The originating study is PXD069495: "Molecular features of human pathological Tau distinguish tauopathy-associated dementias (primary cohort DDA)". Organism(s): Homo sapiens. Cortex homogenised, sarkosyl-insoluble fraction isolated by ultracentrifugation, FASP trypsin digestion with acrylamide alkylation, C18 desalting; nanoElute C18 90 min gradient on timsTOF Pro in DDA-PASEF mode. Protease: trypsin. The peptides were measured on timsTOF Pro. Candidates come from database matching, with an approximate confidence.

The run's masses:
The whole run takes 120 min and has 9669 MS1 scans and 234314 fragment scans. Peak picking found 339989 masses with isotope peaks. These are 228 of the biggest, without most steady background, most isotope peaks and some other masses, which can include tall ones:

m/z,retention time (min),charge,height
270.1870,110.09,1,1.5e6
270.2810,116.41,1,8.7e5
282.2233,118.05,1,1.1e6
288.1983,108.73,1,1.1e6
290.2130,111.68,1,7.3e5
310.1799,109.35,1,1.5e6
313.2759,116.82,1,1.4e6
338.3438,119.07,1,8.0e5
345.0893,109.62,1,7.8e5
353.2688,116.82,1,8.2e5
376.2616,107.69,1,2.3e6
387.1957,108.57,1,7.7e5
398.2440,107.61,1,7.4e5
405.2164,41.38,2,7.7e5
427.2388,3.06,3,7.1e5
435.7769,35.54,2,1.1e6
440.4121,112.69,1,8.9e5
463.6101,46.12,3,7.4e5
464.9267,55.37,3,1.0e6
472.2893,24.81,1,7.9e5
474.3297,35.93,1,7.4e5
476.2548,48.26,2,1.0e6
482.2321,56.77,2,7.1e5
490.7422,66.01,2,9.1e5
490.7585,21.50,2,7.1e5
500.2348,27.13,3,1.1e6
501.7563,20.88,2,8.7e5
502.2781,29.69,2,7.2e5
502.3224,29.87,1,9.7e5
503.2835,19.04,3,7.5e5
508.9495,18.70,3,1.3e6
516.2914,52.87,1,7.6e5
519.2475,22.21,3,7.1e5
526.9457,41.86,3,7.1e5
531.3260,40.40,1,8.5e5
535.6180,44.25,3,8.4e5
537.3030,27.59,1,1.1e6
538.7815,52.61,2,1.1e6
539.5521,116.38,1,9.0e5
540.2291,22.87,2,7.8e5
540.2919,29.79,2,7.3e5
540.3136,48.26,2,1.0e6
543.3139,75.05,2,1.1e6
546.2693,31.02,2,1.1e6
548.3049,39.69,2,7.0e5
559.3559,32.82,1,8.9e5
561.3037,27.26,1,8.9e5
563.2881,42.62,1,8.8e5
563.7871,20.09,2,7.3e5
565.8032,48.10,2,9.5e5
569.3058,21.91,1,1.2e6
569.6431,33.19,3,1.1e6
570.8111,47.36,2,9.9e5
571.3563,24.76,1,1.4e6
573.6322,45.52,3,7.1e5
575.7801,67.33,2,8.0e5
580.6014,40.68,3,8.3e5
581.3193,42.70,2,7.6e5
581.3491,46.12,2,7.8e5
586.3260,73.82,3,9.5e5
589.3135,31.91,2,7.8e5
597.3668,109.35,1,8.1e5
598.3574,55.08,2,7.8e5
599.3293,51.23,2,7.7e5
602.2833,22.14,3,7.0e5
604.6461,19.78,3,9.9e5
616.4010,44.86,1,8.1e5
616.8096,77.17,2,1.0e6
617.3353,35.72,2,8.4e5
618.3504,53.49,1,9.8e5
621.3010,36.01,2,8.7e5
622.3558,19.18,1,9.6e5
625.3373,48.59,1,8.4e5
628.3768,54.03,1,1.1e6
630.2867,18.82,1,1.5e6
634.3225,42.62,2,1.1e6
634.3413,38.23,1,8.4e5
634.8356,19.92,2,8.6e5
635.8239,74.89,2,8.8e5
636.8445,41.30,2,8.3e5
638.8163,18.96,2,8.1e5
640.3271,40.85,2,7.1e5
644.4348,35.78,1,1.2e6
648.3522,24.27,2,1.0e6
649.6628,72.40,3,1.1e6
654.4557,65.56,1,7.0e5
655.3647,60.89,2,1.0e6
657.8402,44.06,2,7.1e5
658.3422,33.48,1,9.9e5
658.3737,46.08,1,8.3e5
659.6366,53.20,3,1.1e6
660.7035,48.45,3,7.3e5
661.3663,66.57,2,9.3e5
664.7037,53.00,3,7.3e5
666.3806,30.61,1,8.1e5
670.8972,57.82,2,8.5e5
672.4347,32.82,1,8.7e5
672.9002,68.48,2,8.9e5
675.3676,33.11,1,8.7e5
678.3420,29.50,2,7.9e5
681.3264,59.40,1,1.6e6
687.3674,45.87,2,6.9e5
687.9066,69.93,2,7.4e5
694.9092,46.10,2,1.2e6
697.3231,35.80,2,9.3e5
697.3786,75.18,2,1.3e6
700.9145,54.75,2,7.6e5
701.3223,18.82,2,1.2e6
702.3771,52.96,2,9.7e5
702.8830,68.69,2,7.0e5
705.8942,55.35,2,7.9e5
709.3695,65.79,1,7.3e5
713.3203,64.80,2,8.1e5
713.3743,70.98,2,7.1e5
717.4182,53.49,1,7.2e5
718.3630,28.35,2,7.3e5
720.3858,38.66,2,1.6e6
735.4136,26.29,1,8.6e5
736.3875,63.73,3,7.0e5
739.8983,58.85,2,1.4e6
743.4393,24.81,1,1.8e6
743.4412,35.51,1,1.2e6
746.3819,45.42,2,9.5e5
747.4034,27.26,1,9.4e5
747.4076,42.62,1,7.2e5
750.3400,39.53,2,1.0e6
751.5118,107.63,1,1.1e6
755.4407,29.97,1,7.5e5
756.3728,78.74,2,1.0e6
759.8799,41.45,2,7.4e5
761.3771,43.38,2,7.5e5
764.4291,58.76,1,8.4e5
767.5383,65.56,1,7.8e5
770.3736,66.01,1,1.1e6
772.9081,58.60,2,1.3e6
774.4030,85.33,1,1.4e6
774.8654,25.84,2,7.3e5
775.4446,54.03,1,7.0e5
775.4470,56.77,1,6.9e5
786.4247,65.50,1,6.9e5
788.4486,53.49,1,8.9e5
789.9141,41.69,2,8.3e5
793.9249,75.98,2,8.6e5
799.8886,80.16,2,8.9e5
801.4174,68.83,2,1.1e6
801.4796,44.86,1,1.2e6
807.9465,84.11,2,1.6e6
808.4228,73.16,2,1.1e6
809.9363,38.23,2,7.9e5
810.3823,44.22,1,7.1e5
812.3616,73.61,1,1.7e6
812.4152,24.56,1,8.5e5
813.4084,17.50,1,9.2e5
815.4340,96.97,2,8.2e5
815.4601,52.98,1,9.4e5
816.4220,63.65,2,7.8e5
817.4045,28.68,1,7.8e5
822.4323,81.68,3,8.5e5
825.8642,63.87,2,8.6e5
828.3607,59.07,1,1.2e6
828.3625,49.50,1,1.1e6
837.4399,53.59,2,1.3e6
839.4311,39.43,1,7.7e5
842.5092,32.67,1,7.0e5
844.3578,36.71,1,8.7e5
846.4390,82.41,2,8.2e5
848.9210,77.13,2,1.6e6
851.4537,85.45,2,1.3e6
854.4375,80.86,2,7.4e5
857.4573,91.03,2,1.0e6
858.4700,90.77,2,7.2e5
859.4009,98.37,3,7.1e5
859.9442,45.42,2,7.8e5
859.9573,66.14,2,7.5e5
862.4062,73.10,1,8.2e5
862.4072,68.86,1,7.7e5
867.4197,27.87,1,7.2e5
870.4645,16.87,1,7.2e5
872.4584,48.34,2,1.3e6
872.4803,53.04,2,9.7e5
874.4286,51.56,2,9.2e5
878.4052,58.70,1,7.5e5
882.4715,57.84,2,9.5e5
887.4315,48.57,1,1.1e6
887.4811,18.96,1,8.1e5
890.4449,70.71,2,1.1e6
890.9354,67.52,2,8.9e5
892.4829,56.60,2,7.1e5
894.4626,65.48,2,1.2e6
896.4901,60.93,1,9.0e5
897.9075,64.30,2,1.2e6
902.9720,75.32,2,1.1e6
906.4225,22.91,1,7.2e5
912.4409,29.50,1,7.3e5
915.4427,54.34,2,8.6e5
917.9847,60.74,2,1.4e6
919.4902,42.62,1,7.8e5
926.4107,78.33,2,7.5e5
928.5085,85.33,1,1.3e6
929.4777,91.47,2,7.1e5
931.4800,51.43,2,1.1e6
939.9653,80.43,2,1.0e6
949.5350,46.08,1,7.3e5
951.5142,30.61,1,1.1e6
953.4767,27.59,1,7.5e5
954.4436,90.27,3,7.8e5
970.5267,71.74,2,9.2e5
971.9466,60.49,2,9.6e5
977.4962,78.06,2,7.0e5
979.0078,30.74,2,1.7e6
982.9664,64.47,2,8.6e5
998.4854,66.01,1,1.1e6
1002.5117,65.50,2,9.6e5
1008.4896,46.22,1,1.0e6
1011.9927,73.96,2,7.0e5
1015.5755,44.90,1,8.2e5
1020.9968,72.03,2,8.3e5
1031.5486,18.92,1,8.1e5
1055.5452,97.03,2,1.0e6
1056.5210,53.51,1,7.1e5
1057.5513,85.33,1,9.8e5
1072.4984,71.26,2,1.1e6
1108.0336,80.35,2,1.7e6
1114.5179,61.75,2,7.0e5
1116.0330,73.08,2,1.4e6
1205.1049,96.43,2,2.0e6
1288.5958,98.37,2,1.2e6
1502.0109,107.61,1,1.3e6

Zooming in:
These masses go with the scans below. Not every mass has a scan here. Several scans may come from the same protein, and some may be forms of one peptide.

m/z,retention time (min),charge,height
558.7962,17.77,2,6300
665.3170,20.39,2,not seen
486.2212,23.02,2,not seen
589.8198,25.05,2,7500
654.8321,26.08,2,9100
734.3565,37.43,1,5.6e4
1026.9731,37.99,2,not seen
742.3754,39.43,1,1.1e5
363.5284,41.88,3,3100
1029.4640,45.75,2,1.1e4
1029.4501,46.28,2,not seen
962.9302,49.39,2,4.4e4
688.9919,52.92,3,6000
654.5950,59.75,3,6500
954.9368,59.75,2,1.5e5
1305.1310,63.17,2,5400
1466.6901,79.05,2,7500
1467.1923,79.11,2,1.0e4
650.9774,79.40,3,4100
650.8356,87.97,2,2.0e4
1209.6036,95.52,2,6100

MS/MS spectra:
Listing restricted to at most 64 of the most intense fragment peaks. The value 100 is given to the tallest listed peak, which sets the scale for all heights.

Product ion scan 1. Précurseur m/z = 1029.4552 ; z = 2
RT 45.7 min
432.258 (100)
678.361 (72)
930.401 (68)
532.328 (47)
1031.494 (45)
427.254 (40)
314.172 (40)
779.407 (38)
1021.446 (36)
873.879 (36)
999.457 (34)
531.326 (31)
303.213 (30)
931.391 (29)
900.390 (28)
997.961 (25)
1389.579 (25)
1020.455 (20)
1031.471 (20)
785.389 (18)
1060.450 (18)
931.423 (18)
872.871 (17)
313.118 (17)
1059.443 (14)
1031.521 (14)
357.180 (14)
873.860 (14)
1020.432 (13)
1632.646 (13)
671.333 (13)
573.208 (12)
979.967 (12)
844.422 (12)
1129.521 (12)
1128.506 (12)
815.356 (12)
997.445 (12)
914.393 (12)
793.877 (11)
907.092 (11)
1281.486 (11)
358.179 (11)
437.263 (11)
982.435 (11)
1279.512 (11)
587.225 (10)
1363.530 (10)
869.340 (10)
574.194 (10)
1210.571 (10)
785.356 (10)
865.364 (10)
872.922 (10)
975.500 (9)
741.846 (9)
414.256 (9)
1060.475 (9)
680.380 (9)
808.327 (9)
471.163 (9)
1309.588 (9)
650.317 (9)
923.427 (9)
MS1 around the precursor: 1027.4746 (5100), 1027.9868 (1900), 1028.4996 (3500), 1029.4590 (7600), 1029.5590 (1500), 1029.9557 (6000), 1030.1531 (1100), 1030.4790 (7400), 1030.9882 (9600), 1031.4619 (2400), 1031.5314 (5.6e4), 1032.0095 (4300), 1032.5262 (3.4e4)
Fragment assignments:
303.213  y2 +KR
432.258  y3 +E
531.326  y4 +V
678.361  y5 +M(ox)
779.407  y6 +T
930.401  y7 +C(triox)
1059.443  y8 +E
872.871  y14++
314.172  b3 +DVV
427.254  b4 +I
785.356  b7 +QDD
900.390  b8 +D
999.457  b9 +V
1128.506  b10 +E
1279.512  b11 +C(triox)
982.435  b9-NH3
1363.530  b12-NH3
1020.455  precursor-H2O++
1060.450  y8 iso1
Proposed peptide: DVVIQDDDVEC(triox)TM(ox)VEKR
Conf.: probable
Source protein: Protein kinase C beta type (PRKCB, P05771) (or a close relative)

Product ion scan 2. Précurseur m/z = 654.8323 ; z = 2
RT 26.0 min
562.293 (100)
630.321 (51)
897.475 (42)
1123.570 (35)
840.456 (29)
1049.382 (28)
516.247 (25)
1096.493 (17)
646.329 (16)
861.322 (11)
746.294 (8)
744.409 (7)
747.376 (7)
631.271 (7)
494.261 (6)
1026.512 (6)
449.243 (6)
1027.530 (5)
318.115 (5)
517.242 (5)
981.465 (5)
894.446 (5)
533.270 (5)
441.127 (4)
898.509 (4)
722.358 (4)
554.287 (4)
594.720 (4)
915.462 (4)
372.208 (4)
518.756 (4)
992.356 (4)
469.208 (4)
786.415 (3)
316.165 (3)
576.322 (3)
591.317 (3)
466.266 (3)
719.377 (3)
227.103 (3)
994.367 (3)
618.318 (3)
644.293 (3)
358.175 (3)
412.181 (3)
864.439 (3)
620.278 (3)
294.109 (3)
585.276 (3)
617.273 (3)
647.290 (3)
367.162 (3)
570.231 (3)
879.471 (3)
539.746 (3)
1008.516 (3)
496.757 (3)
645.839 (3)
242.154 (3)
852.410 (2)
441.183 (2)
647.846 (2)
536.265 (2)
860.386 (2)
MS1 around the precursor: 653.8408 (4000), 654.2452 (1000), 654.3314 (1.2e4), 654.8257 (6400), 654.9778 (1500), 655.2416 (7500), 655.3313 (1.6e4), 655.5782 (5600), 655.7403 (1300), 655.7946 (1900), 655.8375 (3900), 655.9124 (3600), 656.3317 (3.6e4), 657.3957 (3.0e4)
Fragment assignments:
533.270  y5
630.321  y6 +P
372.208  y7++ +L
840.456  y8 +P
897.475  y9 +G
449.243  y9++
1026.512  y10 +E
1123.570  y11 +P
562.293  y11++
412.181  b4
469.208  b5 +G
516.247  y5-NH3
879.471  y9-H2O
1008.516  y10-H2O
646.329  precursor-NH3++
227.103  int. PE
494.261  int. PEGPL
591.317  int. PEGPLP
Proposed peptide: GQPEGPLPSSSPR
Conf.: confident
Source protein: Tuberin (TSC2, P49815)

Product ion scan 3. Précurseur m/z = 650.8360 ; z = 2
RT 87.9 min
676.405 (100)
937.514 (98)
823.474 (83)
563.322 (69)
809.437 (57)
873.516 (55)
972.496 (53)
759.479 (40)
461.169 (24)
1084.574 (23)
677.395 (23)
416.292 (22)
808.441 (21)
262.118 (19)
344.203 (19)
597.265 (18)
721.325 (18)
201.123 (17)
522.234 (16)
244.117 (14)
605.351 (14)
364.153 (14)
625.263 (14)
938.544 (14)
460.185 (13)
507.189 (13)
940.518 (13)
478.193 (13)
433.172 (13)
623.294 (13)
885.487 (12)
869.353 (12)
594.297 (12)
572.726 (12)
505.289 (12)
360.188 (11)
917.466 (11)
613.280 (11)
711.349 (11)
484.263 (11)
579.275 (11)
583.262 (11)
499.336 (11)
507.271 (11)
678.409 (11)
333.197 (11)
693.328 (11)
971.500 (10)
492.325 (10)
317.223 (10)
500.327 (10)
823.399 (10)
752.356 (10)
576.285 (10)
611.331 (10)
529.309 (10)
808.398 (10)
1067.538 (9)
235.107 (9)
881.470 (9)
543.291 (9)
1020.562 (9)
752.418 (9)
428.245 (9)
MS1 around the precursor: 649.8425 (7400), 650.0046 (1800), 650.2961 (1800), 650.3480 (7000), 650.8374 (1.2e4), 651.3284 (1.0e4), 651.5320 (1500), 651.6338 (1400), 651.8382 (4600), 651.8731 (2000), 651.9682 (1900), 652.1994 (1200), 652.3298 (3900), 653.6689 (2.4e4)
Fragment assignments:
317.223  y3 +LGK
416.292  y4 +V
563.322  y5 +M(ox)
676.405  y6 +L
823.474  y7 +F
937.514  y8 +N
1084.574  y9 +F
364.153  b3 +TDF
478.193  b4 +N
625.263  b5 +F
759.479  y7-CH4SO
873.516  y8-CH4SO
460.185  b4-H2O
461.169  b4-NH3
721.325  b6-NH3
597.265  a5
262.118  int. FN
Proposed peptide: TDFNFLM(ox)VLGK
Conf.: confident
Source protein: Protein kinase C beta type (PRKCB, P05771) (or a close relative)

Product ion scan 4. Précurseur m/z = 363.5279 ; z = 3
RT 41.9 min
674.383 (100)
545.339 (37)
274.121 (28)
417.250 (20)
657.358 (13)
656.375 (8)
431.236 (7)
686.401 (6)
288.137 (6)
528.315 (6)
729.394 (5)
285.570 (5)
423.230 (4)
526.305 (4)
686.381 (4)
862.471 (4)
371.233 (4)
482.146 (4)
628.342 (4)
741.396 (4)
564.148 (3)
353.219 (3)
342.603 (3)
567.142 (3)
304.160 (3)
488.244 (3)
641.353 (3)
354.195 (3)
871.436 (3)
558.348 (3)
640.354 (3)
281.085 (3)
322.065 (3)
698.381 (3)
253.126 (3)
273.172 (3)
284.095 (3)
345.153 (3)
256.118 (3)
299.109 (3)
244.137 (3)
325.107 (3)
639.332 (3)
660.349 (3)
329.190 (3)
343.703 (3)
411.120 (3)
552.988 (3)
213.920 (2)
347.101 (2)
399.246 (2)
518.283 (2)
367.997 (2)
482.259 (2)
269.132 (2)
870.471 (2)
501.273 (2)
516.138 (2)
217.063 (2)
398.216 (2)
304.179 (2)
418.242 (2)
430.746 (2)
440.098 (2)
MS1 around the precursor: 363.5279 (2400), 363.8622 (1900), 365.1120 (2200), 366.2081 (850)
Fragment assignments:
304.160  y2 +ER
417.250  y3 +L
545.339  y4 +K
273.172  y4++
674.383  y5 +E
488.244  y7++ +DW
528.315  y4-NH3
656.375  y5-H2O
657.358  y5-NH3
Proposed peptide: IDWEKLER
Conf.: probable
Source protein: Protein kinase C beta type (PRKCB, P05771)

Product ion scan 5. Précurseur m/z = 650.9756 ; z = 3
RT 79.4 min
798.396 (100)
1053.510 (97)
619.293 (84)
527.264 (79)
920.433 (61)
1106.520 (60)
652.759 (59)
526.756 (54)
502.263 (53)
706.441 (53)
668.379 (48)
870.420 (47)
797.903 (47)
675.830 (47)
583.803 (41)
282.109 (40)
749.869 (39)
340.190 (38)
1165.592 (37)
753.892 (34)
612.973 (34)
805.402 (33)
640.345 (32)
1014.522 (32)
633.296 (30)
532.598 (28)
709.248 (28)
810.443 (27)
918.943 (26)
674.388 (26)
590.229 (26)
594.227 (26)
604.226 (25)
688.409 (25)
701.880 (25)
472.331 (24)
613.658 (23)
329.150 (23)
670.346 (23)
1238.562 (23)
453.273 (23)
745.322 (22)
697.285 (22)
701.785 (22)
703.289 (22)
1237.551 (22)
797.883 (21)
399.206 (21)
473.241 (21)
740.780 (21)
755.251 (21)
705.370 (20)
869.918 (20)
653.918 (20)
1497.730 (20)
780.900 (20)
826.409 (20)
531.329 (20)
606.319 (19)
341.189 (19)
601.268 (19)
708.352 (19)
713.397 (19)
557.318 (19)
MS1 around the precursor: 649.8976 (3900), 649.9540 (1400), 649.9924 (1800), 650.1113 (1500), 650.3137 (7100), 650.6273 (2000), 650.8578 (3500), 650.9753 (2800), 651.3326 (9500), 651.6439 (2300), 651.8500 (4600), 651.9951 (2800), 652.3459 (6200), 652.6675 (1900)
Fragment assignments:
805.402  y6
920.433  y7 +D
1106.520  y9 +SV
1237.551  y10 +M
619.293  y10++
675.830  y11++ +L
1497.730  y12 +F
797.883  y13++ +P
826.409  y14++ +G
869.918  y15++ +S
601.268  b6
282.109  b3-H2O
633.296  b12-H2O++
1238.562  y10 iso1
Proposed peptide: DPSGPFLMSVDHC(pam)FSIK
Conf.: confident
Source protein: Selenocysteine-specific elongation factor (EEFSEC, P57772)

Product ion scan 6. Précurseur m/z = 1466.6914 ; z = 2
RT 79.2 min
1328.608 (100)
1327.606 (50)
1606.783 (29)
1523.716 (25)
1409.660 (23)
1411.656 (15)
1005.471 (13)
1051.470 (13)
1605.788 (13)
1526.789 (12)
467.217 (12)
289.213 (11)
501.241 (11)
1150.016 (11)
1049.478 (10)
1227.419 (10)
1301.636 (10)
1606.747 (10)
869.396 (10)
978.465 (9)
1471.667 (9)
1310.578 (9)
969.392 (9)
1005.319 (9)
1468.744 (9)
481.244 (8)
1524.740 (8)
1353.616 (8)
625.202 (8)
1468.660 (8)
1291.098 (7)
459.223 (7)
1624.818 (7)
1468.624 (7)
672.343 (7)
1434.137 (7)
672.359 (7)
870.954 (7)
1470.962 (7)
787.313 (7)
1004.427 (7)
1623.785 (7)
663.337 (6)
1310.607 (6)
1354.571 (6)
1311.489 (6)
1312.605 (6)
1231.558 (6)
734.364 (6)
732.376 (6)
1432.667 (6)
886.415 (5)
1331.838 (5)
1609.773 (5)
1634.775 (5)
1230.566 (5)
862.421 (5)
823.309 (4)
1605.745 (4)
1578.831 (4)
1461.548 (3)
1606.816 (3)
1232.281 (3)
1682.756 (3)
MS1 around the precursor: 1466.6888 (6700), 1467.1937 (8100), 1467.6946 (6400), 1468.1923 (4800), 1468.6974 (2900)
Fragment assignments:
1230.566  y11
1327.606  y12 +P
1523.716  y14 +PV
1353.616  y24++
886.415  b8
1049.478  b9 +Y
1310.578  b11 +FN
1409.660  b12 +V
1605.788  b14 +PV
869.396  b8-NH3
1231.558  y11 iso1
Proposed peptide: LLSQEEGEYFNVPVPPEGSEANEELR
Conf.: probable
Source protein: Protein kinase C beta type (PRKCB, P05771)

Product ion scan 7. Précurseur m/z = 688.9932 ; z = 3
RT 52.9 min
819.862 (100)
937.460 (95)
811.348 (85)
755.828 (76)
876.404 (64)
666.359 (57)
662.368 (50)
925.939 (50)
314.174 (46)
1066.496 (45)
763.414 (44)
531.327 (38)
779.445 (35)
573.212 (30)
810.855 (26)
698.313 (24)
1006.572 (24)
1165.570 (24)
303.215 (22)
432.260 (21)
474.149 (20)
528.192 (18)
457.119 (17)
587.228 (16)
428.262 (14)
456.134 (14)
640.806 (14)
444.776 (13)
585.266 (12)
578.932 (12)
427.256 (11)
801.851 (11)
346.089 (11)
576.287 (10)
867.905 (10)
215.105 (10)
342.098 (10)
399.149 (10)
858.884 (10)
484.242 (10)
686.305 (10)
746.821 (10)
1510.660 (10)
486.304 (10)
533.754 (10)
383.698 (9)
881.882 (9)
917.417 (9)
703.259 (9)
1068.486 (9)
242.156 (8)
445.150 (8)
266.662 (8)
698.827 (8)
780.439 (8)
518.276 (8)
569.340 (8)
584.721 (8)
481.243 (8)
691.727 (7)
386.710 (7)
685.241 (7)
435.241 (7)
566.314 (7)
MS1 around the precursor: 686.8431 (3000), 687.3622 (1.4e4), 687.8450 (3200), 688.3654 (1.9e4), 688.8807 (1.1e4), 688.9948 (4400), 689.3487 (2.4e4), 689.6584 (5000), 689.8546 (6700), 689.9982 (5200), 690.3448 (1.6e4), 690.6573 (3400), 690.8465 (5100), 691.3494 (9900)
Compared with scan 1, the neutral mass is about 7.06 Da heavier. Recurring here: that scan's b3, b4, y2, y3 and y4. Shifted by that mass, divided by the ion's charge: that scan's y7 to 937.460, y8 to 1066.496, y14++ to 876.404.
Fragment assignments:
303.215  y2 +KR
432.260  y3 +E
531.327  y4 +V
662.368  y5 +M
763.414  y6 +T
937.460  y7 +C(pam)
1066.496  y8 +E
533.754  y8++
1165.570  y9 +V
640.806  y10++ +D
698.313  y11++ +D
1510.660  y12 +D
755.828  y12++
819.862  y13++ +Q
876.404  y14++ +I
925.939  y15++ +V
215.105  b2 +DV
314.174  b3 +V
427.256  b4 +I
746.821  y12-H2O++
810.855  y13-H2O++
811.348  y13-NH3++
867.905  y14-NH3++
917.417  y15-NH3++
346.089  int. DDD
474.149  int. QDDD
Proposed peptide: DVVIQDDDVEC(pam)TMVEKR
Conf.: confident
Source protein: Protein kinase C beta type (PRKCB, P05771) (or a close relative)

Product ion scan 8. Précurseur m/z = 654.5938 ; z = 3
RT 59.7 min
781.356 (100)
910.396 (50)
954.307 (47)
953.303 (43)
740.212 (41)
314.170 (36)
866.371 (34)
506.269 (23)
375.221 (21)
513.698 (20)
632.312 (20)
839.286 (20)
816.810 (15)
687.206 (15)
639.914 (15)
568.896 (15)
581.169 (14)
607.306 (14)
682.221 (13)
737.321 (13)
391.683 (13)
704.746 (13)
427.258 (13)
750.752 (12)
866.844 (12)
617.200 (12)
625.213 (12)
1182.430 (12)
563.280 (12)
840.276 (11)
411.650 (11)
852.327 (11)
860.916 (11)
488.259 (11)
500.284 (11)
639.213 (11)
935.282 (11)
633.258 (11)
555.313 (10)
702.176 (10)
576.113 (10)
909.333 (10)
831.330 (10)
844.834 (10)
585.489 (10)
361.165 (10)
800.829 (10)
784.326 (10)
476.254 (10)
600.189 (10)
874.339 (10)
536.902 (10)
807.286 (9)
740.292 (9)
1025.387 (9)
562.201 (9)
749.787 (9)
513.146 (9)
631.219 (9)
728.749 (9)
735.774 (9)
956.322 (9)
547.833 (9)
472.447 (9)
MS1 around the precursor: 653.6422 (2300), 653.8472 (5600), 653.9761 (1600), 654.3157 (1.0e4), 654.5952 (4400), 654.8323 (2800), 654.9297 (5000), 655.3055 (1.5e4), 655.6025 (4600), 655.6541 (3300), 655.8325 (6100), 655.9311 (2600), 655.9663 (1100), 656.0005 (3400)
Relative to scan 7, this peptide measures about 103.20 Da lighter. Shared peaks include scan 7's b3 and b4. Shifted by that mass, divided by the ion's charge: that scan's y15++ to 874.339 (y14++ here).
Fragment assignments:
375.221  y3 +VEK
506.269  y4 +M
607.306  y5 +T
781.356  y6 +C(pam)
910.396  y7 +E
874.339  y14++
314.170  b3 +DVV
427.258  b4 +I
555.313  b5 +Q
953.303  b8 +D(fe)DD
488.259  y4-H2O
935.282  b8-H2O
954.307  b8 iso1
Proposed peptide: DVVIQDDDVEC(pam)TMVEK with an iron(III) ion in place of three protons (+52.911 Da); the site is not settled
Conf.: probable
Source protein: Protein kinase C beta type (PRKCB, P05771) (or a close relative)

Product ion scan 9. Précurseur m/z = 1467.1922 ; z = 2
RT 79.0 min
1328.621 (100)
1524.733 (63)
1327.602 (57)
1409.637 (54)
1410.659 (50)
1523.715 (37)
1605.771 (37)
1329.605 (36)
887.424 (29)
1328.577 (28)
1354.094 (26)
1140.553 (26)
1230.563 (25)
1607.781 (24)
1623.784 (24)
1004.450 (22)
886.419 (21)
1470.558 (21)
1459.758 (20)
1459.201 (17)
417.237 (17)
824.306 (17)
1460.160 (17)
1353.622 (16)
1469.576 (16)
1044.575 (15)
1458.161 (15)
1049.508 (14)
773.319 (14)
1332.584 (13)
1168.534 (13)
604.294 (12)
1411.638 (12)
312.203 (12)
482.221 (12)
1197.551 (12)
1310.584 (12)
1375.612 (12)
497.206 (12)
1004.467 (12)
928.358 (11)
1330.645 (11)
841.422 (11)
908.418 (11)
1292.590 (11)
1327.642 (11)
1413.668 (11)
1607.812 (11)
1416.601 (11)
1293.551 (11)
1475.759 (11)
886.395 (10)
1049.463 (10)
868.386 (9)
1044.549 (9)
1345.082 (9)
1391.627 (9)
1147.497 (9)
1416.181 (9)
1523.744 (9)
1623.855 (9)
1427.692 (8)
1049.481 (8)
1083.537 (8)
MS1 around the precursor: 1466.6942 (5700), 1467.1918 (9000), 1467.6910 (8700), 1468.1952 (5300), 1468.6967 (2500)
Fragment assignments: -
Proposed peptide: not identified

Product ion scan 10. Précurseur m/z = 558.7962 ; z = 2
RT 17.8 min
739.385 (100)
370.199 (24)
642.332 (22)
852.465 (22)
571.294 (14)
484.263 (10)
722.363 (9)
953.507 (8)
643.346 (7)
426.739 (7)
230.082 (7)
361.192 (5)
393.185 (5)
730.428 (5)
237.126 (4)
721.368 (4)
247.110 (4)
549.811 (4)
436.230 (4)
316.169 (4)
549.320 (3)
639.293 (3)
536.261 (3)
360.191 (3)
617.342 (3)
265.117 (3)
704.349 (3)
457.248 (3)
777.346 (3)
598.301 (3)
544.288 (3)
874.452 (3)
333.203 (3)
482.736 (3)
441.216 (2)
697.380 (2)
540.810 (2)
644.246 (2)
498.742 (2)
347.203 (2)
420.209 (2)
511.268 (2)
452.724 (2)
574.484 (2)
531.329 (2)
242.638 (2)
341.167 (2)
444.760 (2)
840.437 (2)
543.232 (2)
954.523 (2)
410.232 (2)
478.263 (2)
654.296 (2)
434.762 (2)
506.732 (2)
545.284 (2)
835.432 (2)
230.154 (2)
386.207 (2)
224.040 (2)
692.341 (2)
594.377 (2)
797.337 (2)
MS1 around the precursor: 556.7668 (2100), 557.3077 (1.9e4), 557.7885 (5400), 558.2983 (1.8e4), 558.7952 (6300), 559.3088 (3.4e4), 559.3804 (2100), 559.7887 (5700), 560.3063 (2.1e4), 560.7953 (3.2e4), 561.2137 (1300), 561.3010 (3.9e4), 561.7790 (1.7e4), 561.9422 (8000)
Fragment assignments:
347.203  y3 +ATR
484.263  y4 +H
571.294  y5 +S
642.332  y6 +A
739.385  y7 +P
370.199  y7++
852.465  y8 +L
426.739  y8++
953.507  y9 +T
265.117  b2 +YT
721.368  y7-H2O
722.363  y7-NH3
361.192  y7-H2O++
835.432  y8-NH3
247.110  b2-H2O
360.191  b3-H2O
457.248  b4-H2O
237.126  a2
393.185  int. PASH
Proposed peptide: YTLPASHATR
Conf.: confident
Source protein: Tuberin (TSC2, P49815)

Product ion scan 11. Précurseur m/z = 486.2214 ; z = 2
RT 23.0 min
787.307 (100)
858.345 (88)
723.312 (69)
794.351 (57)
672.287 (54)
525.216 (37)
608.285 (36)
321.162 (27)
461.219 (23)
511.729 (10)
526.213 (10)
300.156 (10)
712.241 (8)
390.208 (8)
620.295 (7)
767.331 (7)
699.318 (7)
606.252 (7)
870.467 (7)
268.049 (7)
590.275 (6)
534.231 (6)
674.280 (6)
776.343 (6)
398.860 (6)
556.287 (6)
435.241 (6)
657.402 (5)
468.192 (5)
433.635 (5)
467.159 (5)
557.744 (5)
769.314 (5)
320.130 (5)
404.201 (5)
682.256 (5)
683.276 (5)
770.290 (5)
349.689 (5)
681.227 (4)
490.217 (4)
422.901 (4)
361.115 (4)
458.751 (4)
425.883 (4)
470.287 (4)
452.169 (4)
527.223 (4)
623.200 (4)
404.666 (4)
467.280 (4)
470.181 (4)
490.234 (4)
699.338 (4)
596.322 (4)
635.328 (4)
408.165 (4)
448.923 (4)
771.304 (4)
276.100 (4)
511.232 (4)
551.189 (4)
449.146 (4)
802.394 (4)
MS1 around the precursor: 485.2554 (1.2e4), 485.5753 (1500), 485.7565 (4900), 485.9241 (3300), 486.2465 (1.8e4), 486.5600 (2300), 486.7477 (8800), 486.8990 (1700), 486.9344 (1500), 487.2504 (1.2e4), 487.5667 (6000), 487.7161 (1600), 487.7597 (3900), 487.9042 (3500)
Fragment assignments:
321.162  y2 +C(pam)K
468.192  y3 +M(ox)
525.216  y4 +G
672.287  y5 +F
787.307  y6 +D
858.345  y7 +A
300.156  b3 +IAD
461.219  y4-CH4SO
608.285  y5-CH4SO
723.312  y6-CH4SO
769.314  y6-H2O
770.290  y6-NH3
794.351  y7-CH4SO
467.159  int. DFGM(ox)
Proposed peptide: IADFGM(ox)C(pam)K
Conf.: possible
Other possibilities: LADFGM(ox)C(pam)K (possible)
The I/L forms fit the peaks equally well.
Source protein: Protein kinase C beta type (PRKCB, P05771) (or a close relative)

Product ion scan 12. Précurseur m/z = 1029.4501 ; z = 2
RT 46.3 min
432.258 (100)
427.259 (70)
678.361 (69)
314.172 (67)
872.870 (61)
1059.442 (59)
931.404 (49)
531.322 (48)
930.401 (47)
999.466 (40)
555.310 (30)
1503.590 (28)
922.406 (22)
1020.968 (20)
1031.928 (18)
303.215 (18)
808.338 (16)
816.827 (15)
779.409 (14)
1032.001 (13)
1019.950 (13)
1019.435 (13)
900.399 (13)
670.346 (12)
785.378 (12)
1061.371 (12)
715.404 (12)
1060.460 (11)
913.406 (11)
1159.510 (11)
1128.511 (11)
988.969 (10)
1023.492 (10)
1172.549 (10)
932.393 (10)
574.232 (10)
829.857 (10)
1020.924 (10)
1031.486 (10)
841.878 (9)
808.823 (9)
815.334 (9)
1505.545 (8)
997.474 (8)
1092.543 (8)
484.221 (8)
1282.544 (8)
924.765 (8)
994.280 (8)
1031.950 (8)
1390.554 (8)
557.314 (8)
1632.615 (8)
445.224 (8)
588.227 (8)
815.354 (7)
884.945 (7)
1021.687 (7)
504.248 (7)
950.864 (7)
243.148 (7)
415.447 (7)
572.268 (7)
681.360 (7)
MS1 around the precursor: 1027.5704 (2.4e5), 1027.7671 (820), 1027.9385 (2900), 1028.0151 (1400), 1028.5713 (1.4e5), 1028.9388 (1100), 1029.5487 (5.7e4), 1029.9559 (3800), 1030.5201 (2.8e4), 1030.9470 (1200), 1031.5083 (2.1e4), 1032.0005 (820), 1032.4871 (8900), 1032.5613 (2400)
Same precursor as scan 1. Recurring here: scan 1's y2, y3, y4, y5, y6, y7, y8 and y14++.
Fragment assignments:
303.215  y2 +KR
432.258  y3 +E
531.322  y4 +V
678.361  y5 +M(ox)
779.409  y6 +T
930.401  y7 +C(triox)
1059.442  y8 +E
1503.590  y12
872.870  y14++ +IQ
922.406  y15++ +V
314.172  b3 +DVV
427.259  b4 +I
555.310  b5 +Q
670.346  b6 +D
785.378  b7 +D
900.399  b8 +D
999.466  b9 +V
1128.511  b10 +E
913.406  y15-H2O++
1020.924  precursor-NH3++
504.248  int. M(ox)VEK
931.404  y7 iso1
Proposed peptide: DVVIQDDDVEC(triox)TM(ox)VEKR
Conf.: probable
Source protein: Protein kinase C beta type (PRKCB, P05771) (or a close relative)

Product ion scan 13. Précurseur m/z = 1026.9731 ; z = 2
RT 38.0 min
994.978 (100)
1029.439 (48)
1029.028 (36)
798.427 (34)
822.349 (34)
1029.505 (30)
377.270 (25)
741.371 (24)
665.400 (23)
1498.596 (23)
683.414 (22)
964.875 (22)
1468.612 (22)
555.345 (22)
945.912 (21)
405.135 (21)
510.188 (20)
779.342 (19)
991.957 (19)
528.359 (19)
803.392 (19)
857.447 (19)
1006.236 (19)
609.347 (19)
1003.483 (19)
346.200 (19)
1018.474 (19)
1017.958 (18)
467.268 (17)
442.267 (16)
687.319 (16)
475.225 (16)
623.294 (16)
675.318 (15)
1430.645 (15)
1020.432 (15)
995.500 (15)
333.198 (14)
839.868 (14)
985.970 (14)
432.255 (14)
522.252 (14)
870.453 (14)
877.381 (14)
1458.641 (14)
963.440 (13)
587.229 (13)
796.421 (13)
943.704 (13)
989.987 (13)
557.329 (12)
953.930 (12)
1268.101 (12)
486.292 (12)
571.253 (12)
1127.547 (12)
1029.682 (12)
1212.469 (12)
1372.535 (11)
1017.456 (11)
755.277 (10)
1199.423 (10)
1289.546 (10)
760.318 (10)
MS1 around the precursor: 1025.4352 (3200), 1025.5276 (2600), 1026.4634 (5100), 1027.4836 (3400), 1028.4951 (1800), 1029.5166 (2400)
Fragment assignments:
522.252  y4
1498.596  y12
442.267  b4
555.345  b5 +I
683.414  b6 +Q
798.427  b7 +D
1127.547  b10 +DDV
1430.645  b12 +EC(pam)
839.868  b14++ +TM(ox)
953.930  b16++ +VE
779.342  y6-H2O
665.400  b6-H2O
994.978  precursor-CH4SO++
1017.958  precursor-H2O++
1018.474  precursor-NH3++
Proposed peptide: KDVVIQDDDVEC(pam)TM(ox)VEK
Conf.: confident
Source protein: Protein kinase C beta type (PRKCB, P05771) (or a close relative)

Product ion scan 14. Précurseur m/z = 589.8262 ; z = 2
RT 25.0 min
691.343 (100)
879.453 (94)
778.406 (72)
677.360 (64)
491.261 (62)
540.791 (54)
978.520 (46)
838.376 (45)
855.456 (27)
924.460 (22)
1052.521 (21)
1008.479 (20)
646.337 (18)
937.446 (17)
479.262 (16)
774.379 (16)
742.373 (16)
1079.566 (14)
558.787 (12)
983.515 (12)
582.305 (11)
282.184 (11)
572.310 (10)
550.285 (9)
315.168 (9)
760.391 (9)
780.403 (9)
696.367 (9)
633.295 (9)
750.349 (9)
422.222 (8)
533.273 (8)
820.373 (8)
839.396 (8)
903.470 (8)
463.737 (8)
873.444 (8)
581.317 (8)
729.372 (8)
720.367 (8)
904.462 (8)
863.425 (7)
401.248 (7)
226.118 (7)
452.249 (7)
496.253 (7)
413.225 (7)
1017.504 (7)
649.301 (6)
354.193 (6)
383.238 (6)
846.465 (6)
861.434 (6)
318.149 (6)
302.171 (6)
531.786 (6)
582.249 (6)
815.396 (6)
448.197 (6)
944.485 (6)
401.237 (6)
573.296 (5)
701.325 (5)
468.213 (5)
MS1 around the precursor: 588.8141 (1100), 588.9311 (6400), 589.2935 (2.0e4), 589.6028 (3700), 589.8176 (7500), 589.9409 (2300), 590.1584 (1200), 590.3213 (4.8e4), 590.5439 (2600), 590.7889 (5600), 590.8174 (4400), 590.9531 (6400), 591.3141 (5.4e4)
Fragment assignments:
491.261  y5
677.360  y7 +SV
778.406  y8 +T
879.453  y9 +T
978.520  y10 +V
1079.566  y11 +T
401.237  b4
846.465  b9
903.470  b10 +G
572.310  y6-H2O
573.296  y6-NH3
760.391  y8-H2O
861.434  y9-H2O
282.184  b3-H2O
581.317  precursor-NH3++
302.171  int. TVT
315.168  int. VGTG
Proposed peptide: VTVTTSVGTGTR
Conf.: confident
Source protein: Tuberin (TSC2, P49815)

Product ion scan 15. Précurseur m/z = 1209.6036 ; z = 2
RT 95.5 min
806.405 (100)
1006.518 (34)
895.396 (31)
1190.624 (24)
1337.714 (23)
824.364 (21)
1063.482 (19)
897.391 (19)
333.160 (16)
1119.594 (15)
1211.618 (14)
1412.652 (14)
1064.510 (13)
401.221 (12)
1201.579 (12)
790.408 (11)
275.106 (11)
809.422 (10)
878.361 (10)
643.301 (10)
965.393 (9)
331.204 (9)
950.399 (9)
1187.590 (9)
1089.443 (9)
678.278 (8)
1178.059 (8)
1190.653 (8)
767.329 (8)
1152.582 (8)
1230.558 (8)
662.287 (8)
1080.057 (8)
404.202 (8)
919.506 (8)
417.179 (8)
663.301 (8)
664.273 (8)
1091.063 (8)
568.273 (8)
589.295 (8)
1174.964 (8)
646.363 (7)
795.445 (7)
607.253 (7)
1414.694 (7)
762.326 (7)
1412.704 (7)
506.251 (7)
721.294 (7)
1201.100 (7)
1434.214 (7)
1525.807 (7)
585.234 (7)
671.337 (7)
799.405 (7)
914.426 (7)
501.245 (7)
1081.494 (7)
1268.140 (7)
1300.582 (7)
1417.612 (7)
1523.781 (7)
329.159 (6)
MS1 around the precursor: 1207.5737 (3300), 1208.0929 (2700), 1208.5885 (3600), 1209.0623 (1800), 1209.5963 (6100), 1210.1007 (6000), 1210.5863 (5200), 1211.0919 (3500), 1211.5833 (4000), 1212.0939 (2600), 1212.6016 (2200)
Fragment assignments:
331.204  y3 +PSK
806.405  y7
919.506  y8 +L
1006.518  y9 +S
1119.594  y10 +I
1190.653  y11 +A
1337.714  y12 +F
1523.781  y14 +SV
1152.582  y21++
333.160  b3 +NFA
824.364  b7
895.396  b8 +A
1081.494  b10 +SV
1412.704  b13 +FAI
878.361  b8-NH3
965.393  b9-NH3
1063.482  b10-H2O
1201.100  precursor-NH3++
Proposed peptide: NFAAEQYASVFAISLPYTNPSK
Conf.: confident
Source protein: Tuberin (TSC2, P49815)

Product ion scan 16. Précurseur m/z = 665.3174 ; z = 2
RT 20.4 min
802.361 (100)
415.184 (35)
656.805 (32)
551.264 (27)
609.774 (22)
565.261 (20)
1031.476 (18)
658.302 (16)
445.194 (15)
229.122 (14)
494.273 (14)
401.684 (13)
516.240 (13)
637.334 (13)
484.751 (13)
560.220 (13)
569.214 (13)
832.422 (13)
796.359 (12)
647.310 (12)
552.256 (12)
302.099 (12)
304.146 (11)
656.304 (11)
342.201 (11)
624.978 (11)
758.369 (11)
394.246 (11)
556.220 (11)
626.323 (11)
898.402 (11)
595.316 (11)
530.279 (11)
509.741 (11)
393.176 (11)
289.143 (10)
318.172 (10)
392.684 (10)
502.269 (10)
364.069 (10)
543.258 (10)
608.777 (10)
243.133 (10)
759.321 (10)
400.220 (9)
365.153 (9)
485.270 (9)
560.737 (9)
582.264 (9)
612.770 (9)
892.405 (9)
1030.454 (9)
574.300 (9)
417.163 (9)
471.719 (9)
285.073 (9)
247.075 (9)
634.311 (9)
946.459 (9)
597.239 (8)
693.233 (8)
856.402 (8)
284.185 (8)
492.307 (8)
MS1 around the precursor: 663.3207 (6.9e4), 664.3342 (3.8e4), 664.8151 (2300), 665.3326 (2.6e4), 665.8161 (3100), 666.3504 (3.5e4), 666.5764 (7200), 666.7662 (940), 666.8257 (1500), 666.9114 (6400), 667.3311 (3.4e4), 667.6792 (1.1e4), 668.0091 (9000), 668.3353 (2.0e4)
Fragment assignments:
802.361  y6
401.684  y6++
1030.454  y8 +DI
551.264  y9++ +A
608.777  y10++ +D
229.122  b2 +LD
415.184  b4 +AD
392.684  y6-H2O++
393.176  y6-NH3++
898.402  y7-NH3
647.310  b6-H2O
656.304  precursor-H2O++
656.805  precursor-NH3++
302.099  int. DAD
Proposed peptide: LDADIHTNTC(pam)R
Conf.: confident
Source protein: Selenocysteine-specific elongation factor (EEFSEC, P57772)

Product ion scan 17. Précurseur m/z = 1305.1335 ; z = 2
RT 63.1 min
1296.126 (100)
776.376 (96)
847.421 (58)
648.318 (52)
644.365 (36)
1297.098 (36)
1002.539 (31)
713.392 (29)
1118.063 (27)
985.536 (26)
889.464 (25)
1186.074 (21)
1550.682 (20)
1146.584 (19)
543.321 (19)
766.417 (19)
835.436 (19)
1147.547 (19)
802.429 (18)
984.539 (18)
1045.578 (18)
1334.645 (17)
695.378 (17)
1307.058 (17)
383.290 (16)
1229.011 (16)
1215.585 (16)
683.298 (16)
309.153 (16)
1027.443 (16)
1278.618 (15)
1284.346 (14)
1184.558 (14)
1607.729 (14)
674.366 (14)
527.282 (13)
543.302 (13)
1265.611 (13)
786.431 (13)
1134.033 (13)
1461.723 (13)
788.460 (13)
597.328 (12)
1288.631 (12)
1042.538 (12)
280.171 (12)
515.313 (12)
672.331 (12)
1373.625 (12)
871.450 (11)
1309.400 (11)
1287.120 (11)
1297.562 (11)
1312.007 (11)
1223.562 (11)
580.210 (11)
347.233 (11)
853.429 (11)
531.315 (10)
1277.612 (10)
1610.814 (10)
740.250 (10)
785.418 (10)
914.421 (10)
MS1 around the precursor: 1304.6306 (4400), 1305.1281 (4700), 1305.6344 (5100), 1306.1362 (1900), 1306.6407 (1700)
Fragment assignments:
347.233  y3 +SLK
648.318  y6 +ADD
776.376  y7 +Q
847.421  y8 +A
1550.682  y15
1607.729  y16 +G
1134.033  y23++
1184.558  y24++ +T
543.321  b5
644.365  b6 +T
802.429  b8 +SA
889.464  b9 +S
1002.539  b10 +L
1146.584  b12 +GS
1461.723  b15 +ADE
713.392  b7-H2O
785.418  b8-NH3
871.450  b9-H2O
984.539  b10-H2O
985.536  b10-NH3
1042.538  b11-NH3
1296.126  precursor-H2O++
Proposed peptide: IQTSLTSASLGSADEN(deam)SVAQADDSLK
Conf.: possible
Source protein: Tuberin (TSC2, P49815), if the peptide is right

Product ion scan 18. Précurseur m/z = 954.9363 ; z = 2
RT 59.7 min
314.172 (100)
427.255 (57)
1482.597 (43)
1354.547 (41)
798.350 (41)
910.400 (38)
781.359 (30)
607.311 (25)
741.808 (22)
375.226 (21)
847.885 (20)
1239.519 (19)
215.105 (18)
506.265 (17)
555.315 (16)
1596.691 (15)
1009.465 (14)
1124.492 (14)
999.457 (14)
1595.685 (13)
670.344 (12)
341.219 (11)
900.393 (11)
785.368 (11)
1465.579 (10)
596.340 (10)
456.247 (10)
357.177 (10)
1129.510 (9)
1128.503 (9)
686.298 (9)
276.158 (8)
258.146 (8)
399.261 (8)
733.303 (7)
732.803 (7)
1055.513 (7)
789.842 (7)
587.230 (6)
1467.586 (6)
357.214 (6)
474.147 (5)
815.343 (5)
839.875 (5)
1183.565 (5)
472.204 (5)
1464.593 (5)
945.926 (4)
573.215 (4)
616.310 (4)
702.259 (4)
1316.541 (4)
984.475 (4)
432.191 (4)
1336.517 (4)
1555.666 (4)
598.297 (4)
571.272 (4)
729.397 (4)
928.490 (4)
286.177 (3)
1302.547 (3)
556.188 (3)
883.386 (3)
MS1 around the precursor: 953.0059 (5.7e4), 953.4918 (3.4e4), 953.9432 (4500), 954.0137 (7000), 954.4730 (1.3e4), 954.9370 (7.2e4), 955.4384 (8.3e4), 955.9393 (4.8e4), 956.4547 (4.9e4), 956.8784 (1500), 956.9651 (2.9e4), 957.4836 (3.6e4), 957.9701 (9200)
Against scan 8, this peptide measures about 52.90 Da lighter. Recurring here: scan 8's b3, b4, b5, y3, y4, y5, y6 and y7. Shifted by that mass, divided by the ion's charge: scan 8's b8 to 900.393, y14++ to 847.885.
Fragment assignments:
276.158  y2 +EK
375.226  y3 +V
506.265  y4 +M
607.311  y5 +T
781.359  y6 +C(pam)
910.400  y7 +E
1009.465  y8 +V
1124.492  y9 +D
1239.519  y10 +D
1354.547  y11 +D
1482.597  y12 +Q
741.808  y12++
1595.685  y13 +I
798.350  y13++
847.885  y14++ +V
215.105  b2 +DV
314.172  b3 +V
427.255  b4 +I
555.315  b5 +Q
670.344  b6 +D
785.368  b7 +D
900.393  b8 +D
999.457  b9 +V
1128.503  b10 +E
1302.547  b11 +C(pam)
258.146  y2-H2O
357.214  y3-H2O
1464.593  y12-H2O
1465.579  y12-NH3
732.803  y12-H2O++
733.303  y12-NH3++
789.842  y13-NH3++
286.177  a3
399.261  a4
945.926  precursor-H2O++
341.219  int. VIQ
357.177  int. IQD
456.247  int. VIQD
472.204  int. IQDD
474.147  int. QDDD
1129.510  b10 iso1
1596.691  y13 iso1
Proposed peptide: DVVIQDDDVEC(pam)TMVEK
Conf.: confident
Source protein: Protein kinase C beta type (PRKCB, P05771) (or a close relative)

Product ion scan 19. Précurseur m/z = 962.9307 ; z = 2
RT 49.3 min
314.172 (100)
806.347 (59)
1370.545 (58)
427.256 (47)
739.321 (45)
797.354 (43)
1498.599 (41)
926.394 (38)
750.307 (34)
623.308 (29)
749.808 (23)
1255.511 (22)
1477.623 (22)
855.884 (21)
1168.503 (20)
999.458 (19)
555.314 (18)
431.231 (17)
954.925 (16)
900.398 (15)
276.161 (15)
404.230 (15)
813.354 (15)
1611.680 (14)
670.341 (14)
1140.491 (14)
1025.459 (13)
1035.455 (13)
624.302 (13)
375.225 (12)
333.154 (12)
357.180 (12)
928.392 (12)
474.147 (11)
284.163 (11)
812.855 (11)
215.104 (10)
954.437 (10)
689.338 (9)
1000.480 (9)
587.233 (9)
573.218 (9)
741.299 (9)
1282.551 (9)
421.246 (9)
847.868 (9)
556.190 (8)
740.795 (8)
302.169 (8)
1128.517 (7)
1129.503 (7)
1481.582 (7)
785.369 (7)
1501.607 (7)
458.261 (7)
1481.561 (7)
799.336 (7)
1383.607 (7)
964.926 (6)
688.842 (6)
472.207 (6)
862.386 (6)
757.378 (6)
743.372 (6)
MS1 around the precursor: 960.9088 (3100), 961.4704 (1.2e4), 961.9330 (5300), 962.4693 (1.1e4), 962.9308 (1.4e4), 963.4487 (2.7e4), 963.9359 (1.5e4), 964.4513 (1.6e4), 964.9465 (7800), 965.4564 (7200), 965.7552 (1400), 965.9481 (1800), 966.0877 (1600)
Relative to scan 18, this peptide measures about 15.99 Da heavier. The peaks in common include scan 18's b5, b6, b7, b8, b9, b10, y2 and y3. Moved by the same mass: that scan's y5 to 623.308, y6 to 797.354, y7 to 926.394, y8 to 1025.459, y9 to 1140.491.
Fragment assignments:
276.161  y2 +EK
375.225  y3 +V
623.308  y5 +TM(ox)
797.354  y6 +C(pam)
926.394  y7 +E
1025.459  y8 +V
1140.491  y9 +D
1255.511  y10 +D
1370.545  y11 +D
1498.599  y12 +Q
749.808  y12++
1611.680  y13 +I
806.347  y13++
855.884  y14++ +V
215.104  b2 +DV
314.172  b3 +V
427.256  b4 +I
555.314  b5 +Q
670.341  b6 +D
785.369  b7 +D
900.398  b8 +D
999.458  b9 +V
1128.517  b10 +E
458.261  y4-CH4SO
1481.582  y12-NH3
740.795  y12-H2O++
741.299  y12-NH3++
757.378  a7
357.180  int. IQD
472.207  int. IQDD
474.147  int. QDDD
750.307  y12++ iso1
Proposed peptide: DVVIQDDDVEC(pam)TM(ox)VEK
Conf.: confident
Source protein: Protein kinase C beta type (PRKCB, P05771) (or a close relative)

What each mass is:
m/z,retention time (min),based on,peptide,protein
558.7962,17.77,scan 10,YTLPASHATR,TSC2
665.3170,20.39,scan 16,LDADIHTNTC(pam)R,EEFSEC
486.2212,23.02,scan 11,IADFGM(ox)C(pam)K (I or L uncertain),PRKCB (or a close relative)
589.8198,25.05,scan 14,VTVTTSVGTGTR,TSC2
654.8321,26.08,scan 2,GQPEGPLPSSSPR,TSC2
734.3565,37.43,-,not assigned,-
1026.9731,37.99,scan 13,KDVVIQDDDVEC(pam)TM(ox)VEK,PRKCB (or a close relative)
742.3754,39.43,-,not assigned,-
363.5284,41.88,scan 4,IDWEKLER,PRKCB
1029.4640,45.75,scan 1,DVVIQDDDVEC(triox)TM(ox)VEKR,PRKCB (or a close relative)
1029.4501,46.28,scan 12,DVVIQDDDVEC(triox)TM(ox)VEKR,PRKCB (or a close relative)
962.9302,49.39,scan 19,DVVIQDDDVEC(pam)TM(ox)VEK,PRKCB (or a close relative)
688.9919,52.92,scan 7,DVVIQDDDVEC(pam)TMVEKR,PRKCB (or a close relative)
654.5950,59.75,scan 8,"DVVIQDDDVEC(pam)TMVEK, carrying an iron(III) ion in place of three protons (+52.911 Da) at an undetermined site",PRKCB (or a close relative)
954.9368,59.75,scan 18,DVVIQDDDVEC(pam)TMVEK,PRKCB (or a close relative)
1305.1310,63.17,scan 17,IQTSLTSASLGSADEN(deam)SVAQADDSLK (only a guess),"TSC2, if the peptide is right"
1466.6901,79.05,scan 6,LLSQEEGEYFNVPVPPEGSEANEELR,PRKCB
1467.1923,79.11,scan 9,not assigned,-
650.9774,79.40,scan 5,DPSGPFLMSVDHC(pam)FSIK,EEFSEC
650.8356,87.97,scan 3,TDFNFLM(ox)VLGK,PRKCB (or a close relative)
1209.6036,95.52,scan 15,NFAAEQYASVFAISLPYTNPSK,TSC2

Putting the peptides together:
- Scans 1, 3, 4, 6, 7, 8, 11, 12, 13, 18 and 19: 7 peptides of Protein kinase C beta type (PRKCB, P05771). These scans cover residues 277-302, 340-350, 375-392, 482-489 and 603-610 of its 671 residues. 5 of the peptides could also come from a close relative.
- Scans 2, 10, 14 and 15: 4 peptides of Tuberin (TSC2, P49815). These scans cover residues 576-585, 859-880, 1067-1078 and 1439-1451 of its 1807 residues. Scan 17 may belong here too.
- Scans 5 and 16: 2 peptides of Selenocysteine-specific elongation factor (EEFSEC, P57772). These scans cover residues 219-235 and 433-443 of its 596 residues.